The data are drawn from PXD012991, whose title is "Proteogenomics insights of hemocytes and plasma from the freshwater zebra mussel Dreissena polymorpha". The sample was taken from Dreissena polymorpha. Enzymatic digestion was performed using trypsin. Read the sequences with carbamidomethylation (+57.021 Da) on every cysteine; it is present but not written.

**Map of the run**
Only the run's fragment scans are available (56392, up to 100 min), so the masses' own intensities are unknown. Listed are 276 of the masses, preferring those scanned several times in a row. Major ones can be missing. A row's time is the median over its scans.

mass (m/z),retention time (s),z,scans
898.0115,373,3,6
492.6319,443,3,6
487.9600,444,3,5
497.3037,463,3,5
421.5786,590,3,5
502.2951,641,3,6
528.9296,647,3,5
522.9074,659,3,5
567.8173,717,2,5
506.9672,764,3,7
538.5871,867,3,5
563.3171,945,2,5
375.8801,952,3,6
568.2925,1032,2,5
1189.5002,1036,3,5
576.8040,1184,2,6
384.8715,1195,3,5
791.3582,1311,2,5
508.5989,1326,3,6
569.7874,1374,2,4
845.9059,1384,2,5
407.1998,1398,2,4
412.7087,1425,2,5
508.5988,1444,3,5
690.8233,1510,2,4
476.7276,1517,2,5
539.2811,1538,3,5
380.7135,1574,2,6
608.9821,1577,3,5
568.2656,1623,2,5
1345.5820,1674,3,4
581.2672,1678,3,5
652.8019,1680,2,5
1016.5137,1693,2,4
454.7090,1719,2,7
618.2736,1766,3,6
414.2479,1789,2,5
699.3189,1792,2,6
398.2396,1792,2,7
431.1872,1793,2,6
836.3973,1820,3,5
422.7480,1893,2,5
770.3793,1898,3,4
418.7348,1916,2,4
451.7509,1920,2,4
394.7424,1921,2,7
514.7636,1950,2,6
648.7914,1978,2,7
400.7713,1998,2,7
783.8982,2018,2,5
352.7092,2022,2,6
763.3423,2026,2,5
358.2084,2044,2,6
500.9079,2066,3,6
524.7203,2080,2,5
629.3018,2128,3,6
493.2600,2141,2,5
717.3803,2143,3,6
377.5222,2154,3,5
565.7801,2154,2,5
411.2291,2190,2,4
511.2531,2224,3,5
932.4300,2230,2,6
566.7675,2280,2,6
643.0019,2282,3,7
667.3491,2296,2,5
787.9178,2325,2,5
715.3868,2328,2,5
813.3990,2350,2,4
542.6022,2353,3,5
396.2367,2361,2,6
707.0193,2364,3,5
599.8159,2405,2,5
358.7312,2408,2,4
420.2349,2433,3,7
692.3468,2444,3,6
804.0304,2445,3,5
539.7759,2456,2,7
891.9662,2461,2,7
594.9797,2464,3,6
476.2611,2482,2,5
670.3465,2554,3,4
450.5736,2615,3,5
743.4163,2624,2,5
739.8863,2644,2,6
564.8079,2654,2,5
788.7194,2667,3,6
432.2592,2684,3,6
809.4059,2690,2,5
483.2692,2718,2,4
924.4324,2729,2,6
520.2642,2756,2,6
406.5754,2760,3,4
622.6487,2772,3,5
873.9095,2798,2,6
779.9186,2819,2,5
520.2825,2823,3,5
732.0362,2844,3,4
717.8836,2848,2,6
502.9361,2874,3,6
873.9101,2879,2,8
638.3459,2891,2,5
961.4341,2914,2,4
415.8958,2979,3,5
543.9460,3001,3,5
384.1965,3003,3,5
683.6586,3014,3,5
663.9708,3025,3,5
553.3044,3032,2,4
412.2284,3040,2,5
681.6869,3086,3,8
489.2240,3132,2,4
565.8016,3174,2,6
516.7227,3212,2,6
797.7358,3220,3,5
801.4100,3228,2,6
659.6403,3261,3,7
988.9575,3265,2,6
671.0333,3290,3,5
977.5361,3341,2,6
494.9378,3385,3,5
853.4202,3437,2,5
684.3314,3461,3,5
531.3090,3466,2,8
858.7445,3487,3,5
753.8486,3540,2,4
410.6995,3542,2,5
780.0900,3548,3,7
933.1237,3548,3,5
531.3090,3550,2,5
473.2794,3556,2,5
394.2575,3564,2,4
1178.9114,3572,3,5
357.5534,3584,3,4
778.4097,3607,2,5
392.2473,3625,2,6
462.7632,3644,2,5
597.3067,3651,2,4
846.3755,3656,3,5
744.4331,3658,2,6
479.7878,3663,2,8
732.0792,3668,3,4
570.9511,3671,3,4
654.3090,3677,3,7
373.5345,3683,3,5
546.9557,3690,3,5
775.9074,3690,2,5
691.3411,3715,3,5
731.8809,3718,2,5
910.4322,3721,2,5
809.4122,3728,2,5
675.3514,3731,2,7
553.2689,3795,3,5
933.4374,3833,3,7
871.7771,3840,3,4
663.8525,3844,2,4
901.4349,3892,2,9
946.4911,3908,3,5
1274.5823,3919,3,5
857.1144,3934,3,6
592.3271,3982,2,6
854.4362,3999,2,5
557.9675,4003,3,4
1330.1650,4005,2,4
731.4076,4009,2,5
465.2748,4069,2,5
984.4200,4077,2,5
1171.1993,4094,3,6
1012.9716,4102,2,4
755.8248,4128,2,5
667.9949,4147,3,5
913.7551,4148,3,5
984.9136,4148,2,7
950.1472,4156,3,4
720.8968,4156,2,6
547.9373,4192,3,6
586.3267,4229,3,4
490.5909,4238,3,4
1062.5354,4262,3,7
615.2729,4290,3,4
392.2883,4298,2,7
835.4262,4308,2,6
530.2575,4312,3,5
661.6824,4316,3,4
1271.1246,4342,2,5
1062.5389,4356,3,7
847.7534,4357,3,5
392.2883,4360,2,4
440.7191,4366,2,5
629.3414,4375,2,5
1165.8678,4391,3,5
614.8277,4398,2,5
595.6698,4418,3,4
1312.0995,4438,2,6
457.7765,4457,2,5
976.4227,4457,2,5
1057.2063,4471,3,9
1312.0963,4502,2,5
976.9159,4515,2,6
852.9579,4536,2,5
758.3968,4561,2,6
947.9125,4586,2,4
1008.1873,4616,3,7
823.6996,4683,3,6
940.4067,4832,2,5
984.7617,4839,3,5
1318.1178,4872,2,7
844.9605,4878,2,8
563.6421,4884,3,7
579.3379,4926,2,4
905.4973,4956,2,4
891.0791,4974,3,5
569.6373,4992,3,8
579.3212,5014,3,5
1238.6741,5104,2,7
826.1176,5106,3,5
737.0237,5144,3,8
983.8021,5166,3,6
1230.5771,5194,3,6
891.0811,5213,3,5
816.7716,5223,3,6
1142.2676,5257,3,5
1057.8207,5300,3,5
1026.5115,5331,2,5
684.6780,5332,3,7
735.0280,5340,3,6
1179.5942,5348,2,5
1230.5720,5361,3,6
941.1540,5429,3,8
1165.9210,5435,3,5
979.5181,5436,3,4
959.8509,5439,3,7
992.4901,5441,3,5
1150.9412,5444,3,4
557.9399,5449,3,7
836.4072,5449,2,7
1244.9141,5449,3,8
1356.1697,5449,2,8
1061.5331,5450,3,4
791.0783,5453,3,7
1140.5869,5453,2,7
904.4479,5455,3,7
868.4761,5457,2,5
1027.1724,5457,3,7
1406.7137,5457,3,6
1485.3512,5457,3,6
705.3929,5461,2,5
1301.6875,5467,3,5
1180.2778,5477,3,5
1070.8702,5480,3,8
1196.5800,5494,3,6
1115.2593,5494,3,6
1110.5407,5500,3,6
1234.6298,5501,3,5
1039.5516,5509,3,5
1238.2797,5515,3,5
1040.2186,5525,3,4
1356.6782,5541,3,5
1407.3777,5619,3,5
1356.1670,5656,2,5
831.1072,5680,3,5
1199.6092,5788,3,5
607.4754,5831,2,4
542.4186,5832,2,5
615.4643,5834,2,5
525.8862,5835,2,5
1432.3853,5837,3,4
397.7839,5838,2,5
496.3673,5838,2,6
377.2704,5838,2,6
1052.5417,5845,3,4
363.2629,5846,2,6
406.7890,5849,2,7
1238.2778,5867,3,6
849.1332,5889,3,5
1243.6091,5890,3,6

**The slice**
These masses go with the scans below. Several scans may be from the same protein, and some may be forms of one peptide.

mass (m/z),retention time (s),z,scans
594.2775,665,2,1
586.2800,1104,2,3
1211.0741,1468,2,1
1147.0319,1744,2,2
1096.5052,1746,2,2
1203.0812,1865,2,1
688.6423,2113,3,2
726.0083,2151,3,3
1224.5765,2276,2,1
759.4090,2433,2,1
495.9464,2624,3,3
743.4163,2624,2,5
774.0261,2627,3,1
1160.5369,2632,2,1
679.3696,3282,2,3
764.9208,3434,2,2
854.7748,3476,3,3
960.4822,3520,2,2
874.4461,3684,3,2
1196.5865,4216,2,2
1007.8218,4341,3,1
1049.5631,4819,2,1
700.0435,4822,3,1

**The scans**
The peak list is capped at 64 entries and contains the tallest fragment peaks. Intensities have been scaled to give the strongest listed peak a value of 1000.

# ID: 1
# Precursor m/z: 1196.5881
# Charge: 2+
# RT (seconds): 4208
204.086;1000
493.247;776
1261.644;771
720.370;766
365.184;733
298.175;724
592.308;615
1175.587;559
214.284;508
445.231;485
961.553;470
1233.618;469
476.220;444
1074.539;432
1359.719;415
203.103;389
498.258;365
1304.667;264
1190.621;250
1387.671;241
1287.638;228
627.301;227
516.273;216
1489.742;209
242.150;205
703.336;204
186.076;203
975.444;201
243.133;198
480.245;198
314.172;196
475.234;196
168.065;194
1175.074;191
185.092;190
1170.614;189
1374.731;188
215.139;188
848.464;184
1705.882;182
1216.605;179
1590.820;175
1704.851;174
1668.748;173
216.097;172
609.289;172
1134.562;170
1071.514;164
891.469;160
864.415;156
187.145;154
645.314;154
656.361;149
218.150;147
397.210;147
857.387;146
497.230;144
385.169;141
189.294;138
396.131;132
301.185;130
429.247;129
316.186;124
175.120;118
Suggested sequence: unassigned

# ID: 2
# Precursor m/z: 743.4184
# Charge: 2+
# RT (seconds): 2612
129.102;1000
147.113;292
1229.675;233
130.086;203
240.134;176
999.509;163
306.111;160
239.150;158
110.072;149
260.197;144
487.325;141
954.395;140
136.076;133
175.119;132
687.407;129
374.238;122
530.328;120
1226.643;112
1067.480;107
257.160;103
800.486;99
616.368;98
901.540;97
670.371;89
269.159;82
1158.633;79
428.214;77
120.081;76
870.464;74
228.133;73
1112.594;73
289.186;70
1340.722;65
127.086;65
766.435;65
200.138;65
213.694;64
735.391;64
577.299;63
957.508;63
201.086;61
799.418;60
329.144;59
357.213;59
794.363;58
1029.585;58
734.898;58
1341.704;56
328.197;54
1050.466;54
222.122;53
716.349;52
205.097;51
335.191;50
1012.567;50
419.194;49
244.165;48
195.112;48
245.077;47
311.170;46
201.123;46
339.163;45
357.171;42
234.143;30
Suggested sequence: KQAEQTLAELNIK (prob. 99%)
Annotated peaks:
y1-H2O	129.102
y1-NH3	130.086
y1	147.113
internal LN-CO	200.138
internal AE	201.086
internal LN	228.133
b2-H2O	239.150
b2-NH3	240.134
b2	257.160
y2	260.197
b3-NH3	311.170
b3	328.197
internal QAE	329.144
y3-NH3	357.213
y3	374.238
internal AELN	428.214
y4	487.325
y5	616.368
b12(2+)	670.371
y6	687.407
precursor-NH3(2+)	734.898
b7	799.418
y7	800.486
b8	870.464
y8	901.540
b9	999.509
y9-NH3	1012.567
y9	1029.585
b10	1112.594
y10	1158.633
b11	1226.643
y11	1229.675
y12-NH3	1340.722

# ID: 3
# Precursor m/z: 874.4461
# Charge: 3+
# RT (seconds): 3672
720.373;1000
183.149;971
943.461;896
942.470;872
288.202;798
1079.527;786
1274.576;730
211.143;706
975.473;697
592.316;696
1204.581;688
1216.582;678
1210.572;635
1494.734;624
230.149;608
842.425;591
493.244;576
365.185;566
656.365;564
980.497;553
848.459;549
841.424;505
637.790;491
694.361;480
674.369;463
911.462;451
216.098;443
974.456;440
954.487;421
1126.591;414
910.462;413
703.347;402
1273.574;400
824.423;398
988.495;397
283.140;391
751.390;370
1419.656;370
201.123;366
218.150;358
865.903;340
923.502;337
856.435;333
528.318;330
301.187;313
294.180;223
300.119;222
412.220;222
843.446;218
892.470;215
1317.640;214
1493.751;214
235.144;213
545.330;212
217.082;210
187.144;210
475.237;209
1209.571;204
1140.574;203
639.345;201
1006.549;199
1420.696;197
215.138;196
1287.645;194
Suggested sequence: TKTTLEAENTDLANDLK[+43.0058]QVQM[+15.9949]AK (prob. 85%)
Annotated peaks:
y2-NH3	201.123
y2	218.150
b2	230.149
y3-CH4SO	301.187
y3	365.185
y4-H2O	475.237
y4	493.244
b5	545.330
y5	592.316
b6-H2O	656.365
b6	674.369
y6-NH3	703.347
y6	720.373
b8-H2O	856.435
b17-H2O(2+)	942.470
b9	988.495
b11	1204.581
y10-NH3	1216.582
y11-NH3	1287.645
b12	1317.640

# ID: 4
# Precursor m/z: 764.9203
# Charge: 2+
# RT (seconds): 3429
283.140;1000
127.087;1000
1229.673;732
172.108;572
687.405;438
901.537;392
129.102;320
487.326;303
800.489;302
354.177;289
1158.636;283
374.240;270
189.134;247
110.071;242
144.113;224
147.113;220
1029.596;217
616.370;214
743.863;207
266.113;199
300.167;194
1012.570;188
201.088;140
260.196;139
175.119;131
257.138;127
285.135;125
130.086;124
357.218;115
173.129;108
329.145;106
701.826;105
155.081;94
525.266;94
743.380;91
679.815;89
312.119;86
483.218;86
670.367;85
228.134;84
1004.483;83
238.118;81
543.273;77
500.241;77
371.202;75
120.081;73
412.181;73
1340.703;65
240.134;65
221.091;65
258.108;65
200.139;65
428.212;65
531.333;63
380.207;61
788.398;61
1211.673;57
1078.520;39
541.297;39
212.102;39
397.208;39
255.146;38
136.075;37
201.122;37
Relative to scan 2, this peptide measures about 43.00 Da heavier. Shared peaks include that scan's y4, y5, y6, y7, y8, y9, y10 and y11. Shifted by that mass: scan 2's b2 to 300.167, b3 to 371.202.
Suggested sequence: K[+43.0058]QAEQTLAELNIK (prob. 85%)
Annotated peaks:
y1-H2O	129.102
y1-NH3	130.086
a1	144.113
y1	147.113
internal LN-CO	200.139
internal AE	201.088
internal LN	228.134
internal EQ	258.108
y2	260.196
b2-NH3	283.140
b2	300.167
internal QAE	329.145
b3-NH3	354.177
b3	371.202
y3	374.240
internal AELN	428.212
b4-NH3	483.218
y4	487.326
y5	616.370
y6	687.405
y7	800.489
y8	901.537
y9-NH3	1012.570
y9	1029.596
y10	1158.636
y11-H2O	1211.673
y11	1229.673
y12-NH3	1340.703

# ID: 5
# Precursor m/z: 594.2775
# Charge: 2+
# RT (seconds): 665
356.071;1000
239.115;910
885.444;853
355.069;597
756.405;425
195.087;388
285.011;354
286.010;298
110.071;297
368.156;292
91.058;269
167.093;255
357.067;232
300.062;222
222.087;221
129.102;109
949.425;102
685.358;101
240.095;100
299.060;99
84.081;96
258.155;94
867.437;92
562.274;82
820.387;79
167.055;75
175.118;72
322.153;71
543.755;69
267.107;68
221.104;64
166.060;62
Suggested sequence: THEAQVAEM[+15.9949]R (prob. 99%)
Annotated peaks:
imm. H	110.071
y1	175.118
b2-H2O	221.104
b2	239.115
y2-CH4SO	258.155
y2	322.153
b3	368.156
y9(2+)	543.755
precursor-CH4SO(2+)	562.274
y6-CH4SO	685.358
y7	820.387
y8-CH4SO	885.444
y8	949.425

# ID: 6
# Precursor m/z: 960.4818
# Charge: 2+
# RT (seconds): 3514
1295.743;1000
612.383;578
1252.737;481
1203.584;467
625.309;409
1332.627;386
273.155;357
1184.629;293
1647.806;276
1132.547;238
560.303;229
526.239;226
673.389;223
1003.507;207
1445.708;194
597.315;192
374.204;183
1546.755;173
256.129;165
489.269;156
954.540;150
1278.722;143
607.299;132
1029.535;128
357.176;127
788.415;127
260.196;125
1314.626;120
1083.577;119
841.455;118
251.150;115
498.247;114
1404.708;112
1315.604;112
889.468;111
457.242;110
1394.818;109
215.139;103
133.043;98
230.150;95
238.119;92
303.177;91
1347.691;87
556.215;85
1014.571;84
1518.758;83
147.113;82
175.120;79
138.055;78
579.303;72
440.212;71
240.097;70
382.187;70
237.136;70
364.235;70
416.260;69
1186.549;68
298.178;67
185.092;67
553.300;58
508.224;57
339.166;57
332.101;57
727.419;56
Suggested sequence: TK[+43.0058]TTLEAENTDLANDLK (prob. 90%)
Annotated peaks:
y1	147.113
internal TL	215.139
b2-NH3	256.129
y2	260.196
b2	273.155
b3-NH3	357.176
b3	374.204
b4-H2O	457.242
y4	489.269
y5	560.303
y6	673.389
b7	788.415
y8	889.468
y9	1003.507
b10	1132.547
y11-NH3	1186.549
y11	1203.584
y12-H2O	1314.626
y12-NH3	1315.604
y12	1332.627
y13	1445.708
y14	1546.755
y15	1647.806

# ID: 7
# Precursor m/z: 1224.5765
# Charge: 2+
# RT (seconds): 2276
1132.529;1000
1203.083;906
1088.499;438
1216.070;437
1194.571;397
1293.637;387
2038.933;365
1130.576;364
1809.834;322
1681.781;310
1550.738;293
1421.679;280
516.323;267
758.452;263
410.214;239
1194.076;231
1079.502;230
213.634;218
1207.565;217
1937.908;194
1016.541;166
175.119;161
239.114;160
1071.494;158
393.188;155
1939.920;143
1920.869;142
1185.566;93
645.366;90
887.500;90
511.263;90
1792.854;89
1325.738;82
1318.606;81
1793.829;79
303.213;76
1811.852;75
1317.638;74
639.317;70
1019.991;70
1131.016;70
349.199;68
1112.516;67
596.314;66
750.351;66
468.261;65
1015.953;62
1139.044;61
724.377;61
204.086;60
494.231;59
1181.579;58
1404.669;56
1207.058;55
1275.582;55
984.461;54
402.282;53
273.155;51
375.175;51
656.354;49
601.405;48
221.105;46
Suggested sequence: TK[+43.0058]HTQQMEQYNEELENVRK (prob. 80%) or [+43.0058]-TKHTQQMEQYNEELENVRK (prob. 10%)
The fragments leave the site open.
Annotated peaks (best match):
internal HT	239.114
b2	273.155
y2	303.213
b3-NH3	393.188
y3	402.282
b3	410.214
b4-NH3	494.231
b4	511.263
y4	516.323
b5	639.317
y5	645.366
b6-NH3	750.351
y6	758.452
y7	887.500
y8	1016.541
y16(2+)	1019.991
y17-H2O(2+)	1079.502
y17(2+)	1088.499
y9	1130.576
precursor-NH3(2+)	1216.070
y10	1293.637
y11-NH3	1404.669
y11	1421.679
y12	1550.738
y13	1681.781
y14	1809.834
y15-NH3	1920.869
y15	1937.908
y16	2038.933

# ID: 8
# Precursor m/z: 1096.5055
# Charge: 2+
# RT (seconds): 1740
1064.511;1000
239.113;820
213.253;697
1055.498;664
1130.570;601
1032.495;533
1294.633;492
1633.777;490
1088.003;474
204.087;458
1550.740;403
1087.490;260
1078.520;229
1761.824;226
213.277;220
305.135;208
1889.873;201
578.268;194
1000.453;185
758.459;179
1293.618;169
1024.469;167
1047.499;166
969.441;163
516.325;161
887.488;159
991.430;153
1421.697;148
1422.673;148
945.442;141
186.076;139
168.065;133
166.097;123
Suggested sequence: HTQQM[+15.9949]EQYNEELENVRK (prob. 99%)
Annotated peaks:
b2	239.113
y4	516.325
b5-CH4SO	578.268
y6	758.459
y7	887.488
precursor-H2O(2+)	1087.490
precursor-NH3(2+)	1088.003
y9	1130.570
y10	1293.618
y11	1421.697
y12	1550.740
y13-CH4SO	1633.777
y14-CH4SO	1761.824

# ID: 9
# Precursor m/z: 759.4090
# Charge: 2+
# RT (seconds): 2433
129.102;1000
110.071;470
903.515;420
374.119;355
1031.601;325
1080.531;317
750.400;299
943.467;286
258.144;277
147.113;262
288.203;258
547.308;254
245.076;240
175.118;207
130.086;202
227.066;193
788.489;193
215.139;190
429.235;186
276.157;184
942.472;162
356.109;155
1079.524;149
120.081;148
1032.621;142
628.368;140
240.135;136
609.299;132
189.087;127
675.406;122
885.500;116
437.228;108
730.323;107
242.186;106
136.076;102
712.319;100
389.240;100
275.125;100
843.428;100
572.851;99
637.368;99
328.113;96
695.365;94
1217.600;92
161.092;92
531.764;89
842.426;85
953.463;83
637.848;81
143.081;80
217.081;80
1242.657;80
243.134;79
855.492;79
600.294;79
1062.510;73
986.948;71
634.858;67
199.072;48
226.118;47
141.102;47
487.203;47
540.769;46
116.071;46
Suggested sequence: EDELKDLKGTIEK (prob. 99%)
Annotated peaks:
y1-H2O	129.102
y1-NH3	130.086
y1	147.113
internal TI	215.139
a2	217.081
b2-H2O	227.066
internal LK	242.186
internal EL	243.134
b2	245.076
y2-H2O	258.144
y2	276.157
b3-H2O	356.109
b3	374.119
y3	389.240
b4	487.203
y5	547.308
y10(2+)	572.851
y11-H2O(2+)	628.368
y11(2+)	637.368
y6	675.406
b6-H2O	712.319
b6	730.323
precursor-H2O(2+)	750.400
y7	788.489
y8-H2O	885.500
y8	903.515
y9	1031.601
b11	1242.657

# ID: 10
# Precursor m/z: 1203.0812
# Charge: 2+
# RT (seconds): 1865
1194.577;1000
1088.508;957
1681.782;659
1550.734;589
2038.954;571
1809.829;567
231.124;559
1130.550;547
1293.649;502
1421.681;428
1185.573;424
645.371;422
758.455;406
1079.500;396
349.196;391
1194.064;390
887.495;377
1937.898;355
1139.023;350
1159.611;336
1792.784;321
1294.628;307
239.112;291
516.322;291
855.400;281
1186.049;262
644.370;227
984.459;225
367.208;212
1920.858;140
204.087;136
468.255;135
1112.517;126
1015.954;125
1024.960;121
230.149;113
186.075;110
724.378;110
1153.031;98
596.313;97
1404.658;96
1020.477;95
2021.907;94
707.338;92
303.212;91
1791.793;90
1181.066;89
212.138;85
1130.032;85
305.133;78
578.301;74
Relative to scan 8, the neutral mass is about 213.15 Da heavier. Recurring here: that scan's y4, y6, y7, y11 and y12.
Suggested sequence: TKHTQQMEQYNEELENVRK (prob. 99%)
Annotated peaks:
b2-H2O	212.138
b2	230.149
internal HT	239.112
y2	303.212
b3-H2O	349.196
b3	367.208
b4	468.255
y4	516.322
b5-H2O	578.301
b5	596.313
y5	645.371
b6-NH3	707.338
b6	724.378
y6	758.455
b7	855.400
y7	887.495
b8	984.459
y17-H2O(2+)	1079.500
y17(2+)	1088.508
b9	1112.517
b18(2+)	1130.032
precursor-H2O(2+)	1194.064
precursor-NH3(2+)	1194.577
y10	1293.649
y11-NH3	1404.658
y11	1421.681
y12	1550.734
y13	1681.782
y14-NH3	1792.784
y14	1809.829
y15-NH3	1920.858
y15	1937.898
y16-NH3	2021.907
y16	2038.954

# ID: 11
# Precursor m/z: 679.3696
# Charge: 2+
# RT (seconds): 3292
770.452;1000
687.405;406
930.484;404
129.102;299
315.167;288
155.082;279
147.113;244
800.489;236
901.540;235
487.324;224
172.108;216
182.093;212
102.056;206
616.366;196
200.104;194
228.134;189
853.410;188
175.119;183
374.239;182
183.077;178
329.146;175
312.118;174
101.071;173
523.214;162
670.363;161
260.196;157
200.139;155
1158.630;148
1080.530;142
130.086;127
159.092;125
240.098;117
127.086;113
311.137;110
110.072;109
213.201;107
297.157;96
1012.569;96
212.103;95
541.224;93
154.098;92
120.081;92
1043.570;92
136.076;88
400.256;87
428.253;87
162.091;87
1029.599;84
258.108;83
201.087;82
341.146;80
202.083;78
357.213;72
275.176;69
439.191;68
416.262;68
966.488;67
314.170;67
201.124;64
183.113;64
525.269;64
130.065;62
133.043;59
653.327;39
Relative to scan 2, this peptide measures about 128.10 Da lighter. Recurring here: scan 2's y3, y4, y5, y6, y7, y8, y9 and y10. Shifted by that mass: that scan's b3 to 200.104 (b2 here).
Suggested sequence: QAEQTLAELNIK (prob. 99%)
Annotated peaks:
a1	101.071
imm. E	102.056
y1-H2O	129.102
y1-NH3	130.086
y1	147.113
a2	172.108
b2-H2O	182.093
b2-NH3	183.077
b2	200.104
internal LN-CO	200.139
internal AE	201.087
internal LN	228.134
internal EQ-H2O	240.098
internal EQ	258.108
y2	260.196
b3-H2O	311.137
b3-NH3	312.118
internal LAE	314.170
b3	329.146
y3-NH3	357.213
y3	374.239
b4-H2O	439.191
y4	487.324
b5-NH3	541.224
y5	616.366
b6-H2O	653.327
precursor-H2O(2+)	670.363
y6	687.405
y7	800.489
b8-H2O	853.410
y8	901.540
b9-H2O	966.488
y9-NH3	1012.569
y9	1029.599
b10-H2O	1080.530
y10	1158.630

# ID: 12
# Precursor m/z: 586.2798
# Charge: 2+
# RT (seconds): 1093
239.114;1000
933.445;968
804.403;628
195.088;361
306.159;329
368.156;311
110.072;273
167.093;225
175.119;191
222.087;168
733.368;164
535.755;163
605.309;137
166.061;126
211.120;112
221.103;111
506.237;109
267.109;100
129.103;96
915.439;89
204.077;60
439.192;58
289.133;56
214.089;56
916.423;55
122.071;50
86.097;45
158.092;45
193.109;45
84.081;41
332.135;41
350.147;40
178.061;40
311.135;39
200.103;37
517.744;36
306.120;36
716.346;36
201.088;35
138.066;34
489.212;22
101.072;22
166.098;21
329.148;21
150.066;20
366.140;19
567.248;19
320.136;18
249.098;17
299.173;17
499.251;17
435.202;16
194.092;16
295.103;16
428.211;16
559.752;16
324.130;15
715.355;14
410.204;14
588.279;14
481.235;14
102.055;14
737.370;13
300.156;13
Compared with scan 5, the neutral mass is about 16.00 Da lighter. Recurring here: that scan's b2, b3 and y1. Shifted by that mass, divided by the ion's charge: scan 5's y2 to 306.159, y7 to 804.403, y8 to 933.445, y9(2+) to 535.755.
Suggested sequence: THEAQVAEMR (prob. 99%)
Annotated peaks:
imm. Q	101.072
imm. E	102.055
imm. H	110.072
y1-NH3	158.092
y1	175.119
internal AQ	200.103
internal EA	201.088
a2	211.120
b2-H2O	221.103
b2	239.114
internal HE-H2O	249.098
internal HE	267.109
y2-NH3	289.133
internal AQV	299.173
internal VAE	300.156
y2	306.159
internal EAQ-H2O	311.135
internal EAQ	329.148
b3-H2O	350.147
b3	368.156
internal EAQV	428.211
y3	435.202
b4	439.192
y4-NH3	489.212
y4	506.237
y9(2+)	535.755
b5	567.248
y5-NH3	588.279
y5	605.309
y6-H2O	715.355
y6-NH3	716.346
y6	733.368
y7	804.403
y8-H2O	915.439
y8-NH3	916.423
y8	933.445

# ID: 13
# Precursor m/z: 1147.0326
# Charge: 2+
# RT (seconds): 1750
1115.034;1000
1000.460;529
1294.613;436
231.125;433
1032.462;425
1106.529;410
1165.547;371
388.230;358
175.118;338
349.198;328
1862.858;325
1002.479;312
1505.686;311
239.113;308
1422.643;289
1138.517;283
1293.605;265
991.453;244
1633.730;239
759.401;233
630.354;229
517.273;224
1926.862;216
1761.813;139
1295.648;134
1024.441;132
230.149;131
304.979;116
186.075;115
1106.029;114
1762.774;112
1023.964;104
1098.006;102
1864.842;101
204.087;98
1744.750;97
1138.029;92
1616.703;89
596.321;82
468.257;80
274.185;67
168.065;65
Relative to scan 10, this peptide measures about 112.10 Da lighter. The peaks in common include scan 10's b2, b4 and b5. Shifted by that mass, divided by the ion's charge: scan 10's y16 to 1926.862 (y15 here), y17(2+) to 1032.462 (y16(2+) here).
Suggested sequence: TKHTQQM[+15.9949]EQYNEELENVR (prob. 99%)
Annotated peaks:
y1	175.118
b2	230.149
internal HT	239.113
y2	274.185
b3-H2O	349.198
y3	388.230
b4	468.257
y4	517.273
b5	596.321
y5	630.354
y6	759.401
b8	1000.460
y8	1002.479
y16-NH3(2+)	1023.964
y16(2+)	1032.462
precursor-CH4SO(2+)	1115.034
precursor-H2O(2+)	1138.029
precursor-NH3(2+)	1138.517
y9	1165.547
y10	1293.605
y11	1422.643
y12-CH4SO	1505.686
y14-CH4SO	1761.813
y15-CH4SO	1862.858
y15	1926.862

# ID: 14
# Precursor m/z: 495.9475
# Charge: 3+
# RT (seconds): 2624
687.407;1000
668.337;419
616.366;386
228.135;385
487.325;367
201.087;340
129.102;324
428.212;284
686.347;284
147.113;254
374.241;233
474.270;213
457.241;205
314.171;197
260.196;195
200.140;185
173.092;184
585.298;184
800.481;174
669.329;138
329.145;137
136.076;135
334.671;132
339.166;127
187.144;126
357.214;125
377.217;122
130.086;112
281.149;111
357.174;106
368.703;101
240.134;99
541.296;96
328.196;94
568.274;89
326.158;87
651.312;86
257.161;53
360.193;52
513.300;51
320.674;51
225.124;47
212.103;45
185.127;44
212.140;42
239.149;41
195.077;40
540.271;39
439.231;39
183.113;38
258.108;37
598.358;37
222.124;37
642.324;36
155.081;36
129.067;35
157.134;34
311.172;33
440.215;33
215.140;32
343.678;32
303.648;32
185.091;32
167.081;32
The same neutral mass as scan 2, in a different charge state and at about the same time. Shared peaks include that scan's b3, y1, y2, y3, y4, y5, y6 and y7.
Suggested sequence: KQAEQTLAELNIK (prob. 99%)
Annotated peaks:
y1-H2O	129.102
y1-NH3	130.086
y1	147.113
internal LA-CO	157.134
internal AE-CO	173.092
internal LA	185.127
internal TL-CO	187.144
internal LN-CO	200.140
internal AE	201.087
internal TL	215.140
internal LN	228.135
b2-H2O	239.149
b2-NH3	240.134
b2	257.161
internal EQ	258.108
y2	260.196
b3-NH3	311.172
internal LAE	314.171
b3	328.196
internal QAE	329.145
b6-H2O(2+)	334.671
internal ELN-H2O	339.166
b6(2+)	343.678
internal ELN	357.174
y3-NH3	357.214
y3	374.241
internal AELN	428.212
b4-H2O	439.231
b4-NH3	440.215
b4	457.241
y4	487.325
b5-NH3	568.274
b5	585.298
y5-H2O	598.358
y5	616.366
b6-H2O	668.337
b6-NH3	669.329
b6	686.347
y6	687.407
y7	800.481

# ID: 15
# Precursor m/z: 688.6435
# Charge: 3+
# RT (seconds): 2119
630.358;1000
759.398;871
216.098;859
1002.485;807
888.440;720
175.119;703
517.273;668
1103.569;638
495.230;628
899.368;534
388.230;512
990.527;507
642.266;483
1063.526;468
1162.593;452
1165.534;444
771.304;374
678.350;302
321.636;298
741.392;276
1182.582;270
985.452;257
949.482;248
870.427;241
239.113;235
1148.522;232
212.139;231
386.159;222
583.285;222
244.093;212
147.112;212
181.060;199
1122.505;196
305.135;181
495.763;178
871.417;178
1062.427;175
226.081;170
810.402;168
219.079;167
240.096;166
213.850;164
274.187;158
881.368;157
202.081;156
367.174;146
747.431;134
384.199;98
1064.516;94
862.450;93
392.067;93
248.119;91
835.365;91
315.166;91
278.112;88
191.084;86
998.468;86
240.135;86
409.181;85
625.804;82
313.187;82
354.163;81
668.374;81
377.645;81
Compared with scan 8, the neutral mass is about 128.09 Da lighter. The peaks in common include that scan's b2. Moved by the same mass: scan 8's y4 to 388.230 (y3 here), y6 to 630.358 (y5 here), y7 to 759.398 (y6 here), y9 to 1002.485 (y8 here).
Suggested sequence: HTQQM[+15.9949]EQYNEELENVR (prob. 99%)
Annotated peaks:
y1	175.119
internal NE-CO	216.098
internal NE-H2O	226.081
b2	239.113
internal NE	244.093
b4(2+)	248.119
y2	274.187
internal YN	278.112
b5(2+)	321.636
b3	367.174
b6-NH3(2+)	377.645
b6(2+)	386.159
y3	388.230
b4	495.230
y4	517.273
y5	630.358
b5	642.266
y6-H2O	741.392
y6	759.398
b6	771.304
b7-CH4SO	835.365
y7-H2O	870.427
y7-NH3	871.417
y7	888.440
b7	899.368
y8-NH3	985.452
y8	1002.485
b8	1062.427
y9-NH3	1148.522

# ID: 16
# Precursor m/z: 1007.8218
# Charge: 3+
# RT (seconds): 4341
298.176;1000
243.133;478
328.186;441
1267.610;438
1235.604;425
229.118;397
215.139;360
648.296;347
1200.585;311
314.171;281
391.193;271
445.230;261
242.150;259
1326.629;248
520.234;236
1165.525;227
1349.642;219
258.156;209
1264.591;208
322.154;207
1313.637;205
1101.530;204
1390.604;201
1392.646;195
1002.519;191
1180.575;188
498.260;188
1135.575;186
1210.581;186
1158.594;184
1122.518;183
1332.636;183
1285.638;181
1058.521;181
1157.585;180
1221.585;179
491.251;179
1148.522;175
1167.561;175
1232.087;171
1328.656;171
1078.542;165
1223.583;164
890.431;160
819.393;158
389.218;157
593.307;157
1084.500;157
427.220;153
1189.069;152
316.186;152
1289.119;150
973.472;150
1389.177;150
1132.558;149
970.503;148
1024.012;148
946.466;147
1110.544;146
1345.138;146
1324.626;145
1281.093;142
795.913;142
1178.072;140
Suggested sequence: TTLEAENTDLANDLKQVQM[+15.9949]AK[+43.0058]QESER (prob. 40%)
Annotated peaks:
b3-H2O	298.176
internal LEA	314.171
b3	316.186
y3	391.193
b4-H2O	427.220
b4	445.230
y4	520.234
y5	648.296
y6	819.393
y7	890.431
y8-CH4SO	973.472
y17(2+)	1024.012
y9-CH4SO	1101.530
y9	1165.525
y20(2+)	1189.069
y10	1264.591
y22(2+)	1289.119
y11-CH4SO	1328.656
y11	1392.646

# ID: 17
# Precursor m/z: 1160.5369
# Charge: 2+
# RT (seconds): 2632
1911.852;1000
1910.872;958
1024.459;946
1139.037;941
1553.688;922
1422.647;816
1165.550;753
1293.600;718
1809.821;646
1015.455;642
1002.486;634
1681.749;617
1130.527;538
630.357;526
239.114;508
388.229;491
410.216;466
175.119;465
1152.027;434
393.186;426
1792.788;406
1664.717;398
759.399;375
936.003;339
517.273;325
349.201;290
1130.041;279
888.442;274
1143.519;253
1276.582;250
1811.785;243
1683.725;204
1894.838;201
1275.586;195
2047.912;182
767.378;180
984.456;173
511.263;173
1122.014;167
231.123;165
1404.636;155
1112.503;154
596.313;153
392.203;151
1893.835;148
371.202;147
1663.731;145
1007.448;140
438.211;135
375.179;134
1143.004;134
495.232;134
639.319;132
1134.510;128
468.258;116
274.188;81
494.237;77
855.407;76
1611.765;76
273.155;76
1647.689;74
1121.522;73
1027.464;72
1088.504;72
Against scan 13, the neutral mass is about 27.01 Da heavier. Recurring here: scan 13's y3, y4, y5, y6, y8, y9, y10 and y11. Moved by the same mass: that scan's b8 to 1027.464.
Suggested sequence: TK[+43.0058]HTQQMEQYNEELENVR (prob. 55%) or [+43.0058]-TKHTQQMEQYNEELENVR (prob. 35%)
The fragments leave the site open.
Annotated peaks (best match):
y1	175.119
internal HT	239.114
b2	273.155
y2	274.188
y3-NH3	371.202
y3	388.229
b3-H2O	392.203
b3-NH3	393.186
b3	410.216
b4-NH3	494.237
internal HTQQ	495.232
b4	511.263
y4	517.273
y5	630.357
b5	639.319
y6	759.399
b6	767.378
y7	888.442
y8	1002.486
y16-H2O(2+)	1015.455
y16(2+)	1024.459
b8	1027.464
precursor-NH3(2+)	1152.027
y9	1165.550
y10-H2O	1275.586
y10-NH3	1276.582
y10	1293.600
y11-H2O	1404.636
y11	1422.647
y12	1553.688
y13-H2O	1663.731
y13-NH3	1664.717
y13	1681.749
y14-NH3	1792.788
y14	1809.821
y15-NH3	1893.835
y15-NH3 isotope	1894.838
y16	2047.912

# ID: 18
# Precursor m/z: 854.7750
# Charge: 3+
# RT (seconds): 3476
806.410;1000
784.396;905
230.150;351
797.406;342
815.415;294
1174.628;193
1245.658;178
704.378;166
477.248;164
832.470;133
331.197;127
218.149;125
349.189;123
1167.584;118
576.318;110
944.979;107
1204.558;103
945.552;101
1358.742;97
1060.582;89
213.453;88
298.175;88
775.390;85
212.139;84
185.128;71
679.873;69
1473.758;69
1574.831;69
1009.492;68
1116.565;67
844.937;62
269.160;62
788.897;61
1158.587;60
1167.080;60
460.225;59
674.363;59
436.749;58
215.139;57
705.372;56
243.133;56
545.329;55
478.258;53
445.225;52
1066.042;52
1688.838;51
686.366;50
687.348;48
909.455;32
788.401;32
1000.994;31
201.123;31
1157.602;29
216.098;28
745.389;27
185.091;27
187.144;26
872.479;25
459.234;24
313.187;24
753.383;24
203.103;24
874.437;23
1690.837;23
Relative to scan 3, this peptide measures about 59.01 Da lighter. The peaks in common include that scan's b2, b5, b6, b11 and y2.
Suggested sequence: TKTTLEAENTDLANDLKQVQMAK (prob. 99%)
Annotated peaks:
internal TT-H2O	185.091
internal LA	185.128
internal TL-CO	187.144
y2-NH3	201.123
internal TT	203.103
b2-H2O	212.139
internal TL	215.139
internal NT	216.098
y2	218.149
b2	230.150
internal LE	243.133
b3-H2O	313.187
b3	331.197
y3	349.189
internal TTLE	445.225
y4-H2O	459.234
y4-NH3	460.225
y4	477.248
b5	545.329
y5	576.318
b6	674.363
y12(2+)	679.873
y6-NH3	687.348
y6	704.378
y7	832.470
y15(2+)	844.937
b8	874.437
y16(2+)	909.455
y17(2+)	944.979
y8	945.552
y18-NH3(2+)	1000.994
y18(2+)	1009.492
y9	1060.582
y19(2+)	1066.042
y20(2+)	1116.565
y10-NH3	1157.602
y21-NH3(2+)	1158.587
y21(2+)	1167.080
y21(2+) isotope	1167.584
y10	1174.628
b11	1204.558
y11	1245.658
y12	1358.742
y13	1473.758
y14	1574.831
y15	1688.838

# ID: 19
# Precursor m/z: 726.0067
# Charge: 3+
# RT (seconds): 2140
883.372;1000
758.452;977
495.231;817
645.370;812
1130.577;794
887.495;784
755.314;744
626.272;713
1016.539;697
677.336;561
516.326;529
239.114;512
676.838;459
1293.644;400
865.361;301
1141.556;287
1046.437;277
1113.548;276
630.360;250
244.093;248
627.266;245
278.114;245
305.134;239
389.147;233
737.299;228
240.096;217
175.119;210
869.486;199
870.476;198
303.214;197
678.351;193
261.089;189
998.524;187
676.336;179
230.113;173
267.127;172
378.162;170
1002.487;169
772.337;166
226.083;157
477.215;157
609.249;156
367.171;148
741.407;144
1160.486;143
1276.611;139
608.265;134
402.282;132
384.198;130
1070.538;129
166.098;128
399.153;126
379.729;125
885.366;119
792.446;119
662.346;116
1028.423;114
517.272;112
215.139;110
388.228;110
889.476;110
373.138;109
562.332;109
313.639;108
Relative to scan 8, this peptide measures about 16.00 Da lighter. Recurring here: scan 8's b2, y4, y6, y7, y9 and y10.
Suggested sequence: HTQQMEQYNEELENVRK (prob. 99%)
Annotated peaks:
internal NE-H2O	226.083
internal TQ	230.113
b2	239.114
internal NE	244.093
internal ME	261.089
internal YN	278.114
y2	303.214
b5(2+)	313.639
b3	367.171
internal NEE	373.138
b6(2+)	378.162
y6(2+)	379.729
internal QME	389.147
y3	402.282
b4-H2O	477.215
b4	495.231
y4	516.326
b5-H2O	608.265
b5-NH3	609.249
b5	626.272
y5	645.370
b6-H2O	737.299
b6	755.314
y6	758.452
b7-H2O	865.361
y7-H2O	869.486
y7-NH3	870.476
b7	883.372
y7	887.495
y8-H2O	998.524
y8	1016.539
b8-H2O	1028.423
b8	1046.437
y9-NH3	1113.548
y9	1130.577
b9	1160.486
y10-NH3	1276.611
y10	1293.644

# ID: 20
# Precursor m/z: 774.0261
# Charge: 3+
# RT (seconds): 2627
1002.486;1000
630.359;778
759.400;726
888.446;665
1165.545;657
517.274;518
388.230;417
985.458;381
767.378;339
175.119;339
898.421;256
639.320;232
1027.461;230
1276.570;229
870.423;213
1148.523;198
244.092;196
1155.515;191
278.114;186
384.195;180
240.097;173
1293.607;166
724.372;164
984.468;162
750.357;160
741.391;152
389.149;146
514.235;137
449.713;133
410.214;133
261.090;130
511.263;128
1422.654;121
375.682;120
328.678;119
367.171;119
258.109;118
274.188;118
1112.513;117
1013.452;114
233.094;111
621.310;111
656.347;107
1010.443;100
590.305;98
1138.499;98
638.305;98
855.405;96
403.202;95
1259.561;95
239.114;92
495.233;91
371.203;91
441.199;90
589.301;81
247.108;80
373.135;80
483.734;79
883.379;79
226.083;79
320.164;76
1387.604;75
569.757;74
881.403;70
Against scan 13, this peptide measures about 27.01 Da heavier. Recurring here: scan 13's y3, y4, y5, y6, y8, y9, y10 and y11. Moved by the same mass: that scan's b8 to 1027.461.
Suggested sequence: TK[+43.0058]HTQQMEQYNEELENVR (prob. 85%)
Annotated peaks:
y1	175.119
internal NE-H2O	226.083
internal ME-CO	233.094
internal HT	239.114
internal EQ-H2O	240.097
internal NE	244.092
internal EQ	258.109
internal ME	261.090
y2	274.188
internal YN	278.114
b5(2+)	320.164
internal HTQ	367.171
y3-NH3	371.203
internal NEE	373.135
b6-NH3(2+)	375.682
b6(2+)	384.195
y3	388.230
internal QME	389.149
b3	410.214
b7-NH3(2+)	441.199
b7(2+)	449.713
internal HTQQ	495.233
b4	511.263
b8(2+)	514.235
y4	517.274
b9-NH3(2+)	569.757
b5-H2O	621.310
y5	630.359
y10-H2O(2+)	638.305
b5	639.320
y6-H2O	741.391
b6-NH3	750.357
y6	759.400
b6	767.378
y7-H2O	870.423
b7-NH3	881.403
y7	888.446
b7	898.421
y8-H2O	984.468
y8-NH3	985.458
y8	1002.486
b8-NH3	1010.443
b8	1027.461
b9-NH3	1138.499
y9-NH3	1148.523
b9	1155.515
y9	1165.545
y10-NH3	1276.570
y10	1293.607
y11	1422.654

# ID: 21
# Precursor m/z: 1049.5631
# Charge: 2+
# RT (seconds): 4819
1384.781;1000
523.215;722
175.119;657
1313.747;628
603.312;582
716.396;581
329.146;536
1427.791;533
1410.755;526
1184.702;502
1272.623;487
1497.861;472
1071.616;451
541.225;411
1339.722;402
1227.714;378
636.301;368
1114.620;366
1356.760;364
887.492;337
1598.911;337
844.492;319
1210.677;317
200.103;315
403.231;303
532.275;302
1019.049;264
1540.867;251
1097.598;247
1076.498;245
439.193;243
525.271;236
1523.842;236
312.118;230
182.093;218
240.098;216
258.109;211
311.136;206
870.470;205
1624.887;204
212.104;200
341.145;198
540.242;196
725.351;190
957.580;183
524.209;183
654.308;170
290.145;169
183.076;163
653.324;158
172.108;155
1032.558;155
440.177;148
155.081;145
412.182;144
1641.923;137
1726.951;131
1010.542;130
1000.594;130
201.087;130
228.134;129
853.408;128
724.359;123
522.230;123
Relative to scan 11, this peptide measures about 740.39 Da heavier. Recurring here: that scan's b2 and b3. Shifted by that mass: scan 11's y1 to 887.492 (y7 here), y2 to 1000.594 (y8 here), y3 to 1114.620 (y9 here), y4 to 1227.714 (y10 here), y5 to 1356.760 (y11 here).
Suggested sequence: QAEQTLAELNIK[+43.0058]LAEIDR (prob. 90%)
Annotated peaks:
a2	172.108
y1	175.119
b2-H2O	182.093
b2-NH3	183.076
b2	200.103
internal AE	201.087
internal LN	228.134
internal EQ-H2O	240.098
internal EQ	258.109
y2	290.145
b3-H2O	311.136
b3-NH3	312.118
b3	329.146
y3	403.231
b4-H2O	439.193
b4-NH3	440.177
y4	532.275
b5-H2O	540.242
b5-NH3	541.225
y5	603.312
b6-H2O	653.324
b6-NH3	654.308
y6	716.396
b7-H2O	724.359
b7-NH3	725.351
b8-H2O	853.408
y7-NH3	870.470
y7	887.492
y8	1000.594
y9-NH3	1097.598
y9	1114.620
y10-NH3	1210.677
y10	1227.714
y11-NH3	1339.722
y11	1356.760
y12-NH3	1410.755
y12	1427.791
y13-NH3	1523.842
y13	1540.867
y14-NH3	1624.887
y14	1641.923

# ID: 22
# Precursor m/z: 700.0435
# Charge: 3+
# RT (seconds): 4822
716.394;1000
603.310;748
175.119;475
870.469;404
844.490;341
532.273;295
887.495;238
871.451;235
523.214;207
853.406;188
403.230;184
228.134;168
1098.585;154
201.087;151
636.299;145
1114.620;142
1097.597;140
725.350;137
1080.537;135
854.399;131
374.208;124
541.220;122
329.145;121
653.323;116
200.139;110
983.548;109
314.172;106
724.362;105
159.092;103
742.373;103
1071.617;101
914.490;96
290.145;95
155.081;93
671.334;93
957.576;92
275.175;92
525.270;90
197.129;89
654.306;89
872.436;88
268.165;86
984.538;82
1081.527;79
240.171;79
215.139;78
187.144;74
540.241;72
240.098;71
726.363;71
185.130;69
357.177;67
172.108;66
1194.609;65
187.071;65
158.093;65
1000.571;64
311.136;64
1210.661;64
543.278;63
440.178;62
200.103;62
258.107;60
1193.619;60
Same neutral mass as scan 21, at another charge and at about the same time. Recurring here: that scan's y2, y3, y4, y5, y6, y7, y8 and y9.
Suggested sequence: QAEQTLAELNIK[+43.0058]LAEIDR (prob. 90%)
Annotated peaks:
y1-NH3	158.093
a2	172.108
y1	175.119
internal LA	185.130
internal TL-CO	187.144
internal TL-H2O	197.129
b2	200.103
internal LN-CO	200.139
internal AE	201.087
internal TL	215.139
internal LN	228.134
internal EQ-H2O	240.098
internal EQ	258.107
y2	290.145
b3-H2O	311.136
internal LAE	314.172
b3	329.145
internal ELN	357.177
y3	403.230
b4-NH3	440.178
y4	532.273
b5-H2O	540.241
b5-NH3	541.220
y5	603.310
b6-H2O	653.323
b6-NH3	654.306
b6	671.334
y6	716.394
b7-H2O	724.362
b7-NH3	725.350
b7	742.373
b8-H2O	853.406
y7-NH3	870.469
y7	887.495
y8-NH3	983.548
y8	1000.571
b10-H2O	1080.537
y9-NH3	1097.597
y9	1114.620
b11-H2O	1193.619
b11-NH3	1194.609

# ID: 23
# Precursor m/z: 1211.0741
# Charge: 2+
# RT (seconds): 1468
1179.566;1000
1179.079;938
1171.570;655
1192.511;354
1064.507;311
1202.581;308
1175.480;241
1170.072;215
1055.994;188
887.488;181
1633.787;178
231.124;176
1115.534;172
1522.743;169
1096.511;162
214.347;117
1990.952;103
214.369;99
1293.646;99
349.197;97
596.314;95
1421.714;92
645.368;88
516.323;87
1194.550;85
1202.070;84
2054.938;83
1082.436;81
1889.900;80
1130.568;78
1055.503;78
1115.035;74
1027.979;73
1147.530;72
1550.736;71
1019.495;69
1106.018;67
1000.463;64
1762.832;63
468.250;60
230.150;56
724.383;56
Against scan 10, this peptide measures about 15.99 Da heavier. Shared peaks include scan 10's b4, b5, b6, y4, y5, y7, y10 and y12. Moved by the same mass, divided by the ion's charge: that scan's b8 to 1000.463, y16 to 2054.938, y17(2+) to 1096.511.
Suggested sequence: TKHTQQM[+15.9949]EQYNEELENVRK (prob. 99%)
Annotated peaks:
b2	230.150
b3-H2O	349.197
b4	468.250
y4	516.323
b5	596.314
y5	645.368
b6	724.383
y7	887.488
b8	1000.463
y16(2+)	1027.979
y17-CH4SO(2+)	1064.507
y17(2+)	1096.511
y9	1130.568
precursor-CH4SO(2+)	1179.079
precursor-H2O(2+)	1202.070
precursor-NH3(2+)	1202.581
y10	1293.646
y11	1421.714
y12	1550.736
y13-CH4SO	1633.787
y15-CH4SO	1889.900
y16-CH4SO	1990.952
y16	2054.938

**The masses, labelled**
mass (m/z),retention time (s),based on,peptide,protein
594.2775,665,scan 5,THEAQVAEM[+15.9949]R,Myosin motor domain-containing protein (A0A9D4RDQ0)
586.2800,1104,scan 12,THEAQVAEMR,Myosin motor domain-containing protein (A0A9D4RDQ0)
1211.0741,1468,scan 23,TKHTQQM[+15.9949]EQYNEELENVRK,Myosin motor domain-containing protein (A0A9D4RDQ0)
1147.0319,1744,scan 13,TKHTQQM[+15.9949]EQYNEELENVR,Myosin motor domain-containing protein (A0A9D4RDQ0)
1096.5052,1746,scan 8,HTQQM[+15.9949]EQYNEELENVRK,Myosin motor domain-containing protein (A0A9D4RDQ0)
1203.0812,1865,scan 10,TKHTQQMEQYNEELENVRK,Myosin motor domain-containing protein (A0A9D4RDQ0)
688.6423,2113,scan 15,HTQQM[+15.9949]EQYNEELENVR,Myosin motor domain-containing protein (A0A9D4RDQ0)
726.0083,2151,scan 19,HTQQMEQYNEELENVRK,Myosin motor domain-containing protein (A0A9D4RDQ0)
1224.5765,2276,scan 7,TK[+43.0058]HTQQMEQYNEELENVRK (site uncertain),Myosin motor domain-containing protein (A0A9D4RDQ0)
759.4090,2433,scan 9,EDELKDLKGTIEK,Myosin motor domain-containing protein (A0A9D4RDQ0)
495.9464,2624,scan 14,KQAEQTLAELNIK,Myosin motor domain-containing protein (A0A9D4RDQ0)
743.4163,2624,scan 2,KQAEQTLAELNIK,Myosin motor domain-containing protein (A0A9D4RDQ0)
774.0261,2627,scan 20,TK[+43.0058]HTQQMEQYNEELENVR,Myosin motor domain-containing protein (A0A9D4RDQ0)
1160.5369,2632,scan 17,TK[+43.0058]HTQQMEQYNEELENVR (site uncertain),Myosin motor domain-containing protein (A0A9D4RDQ0)
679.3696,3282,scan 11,QAEQTLAELNIK,Myosin motor domain-containing protein (A0A9D4RDQ0)
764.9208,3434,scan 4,K[+43.0058]QAEQTLAELNIK,Myosin motor domain-containing protein (A0A9D4RDQ0)
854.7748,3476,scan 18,TKTTLEAENTDLANDLKQVQMAK,Myosin motor domain-containing protein (A0A9D4RDQ0)
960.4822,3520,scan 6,TK[+43.0058]TTLEAENTDLANDLK,Myosin motor domain-containing protein (A0A9D4RDQ0)
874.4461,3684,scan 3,TKTTLEAENTDLANDLK[+43.0058]QVQM[+15.9949]AK,Myosin motor domain-containing protein (A0A9D4RDQ0)
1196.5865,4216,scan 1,unknown,-
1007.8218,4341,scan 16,TTLEAENTDLANDLKQVQM[+15.9949]AK[+43.0058]QESER (only a guess),"Myosin motor domain-containing protein (A0A9D4RDQ0), if the peptide is right"
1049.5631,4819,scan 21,QAEQTLAELNIK[+43.0058]LAEIDR,Myosin motor domain-containing protein (A0A9D4RDQ0)
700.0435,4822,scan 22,QAEQTLAELNIK[+43.0058]LAEIDR,Myosin motor domain-containing protein (A0A9D4RDQ0)

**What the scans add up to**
- Scans 2, 3, 4, 5, 6, 7, 8, 9, 10, 11, 12, 13, 14, 15, 17, 18, 19, 20, 21, 22 and 23: 11 peptides of Myosin motor domain-containing protein (DPMN_026642, A0A9D4RDQ0). These scans cover residues 1066-1078, 1082-1110, 1118-1140 and 1148-1166 of its 1856 residues. Scan 16 may belong here too.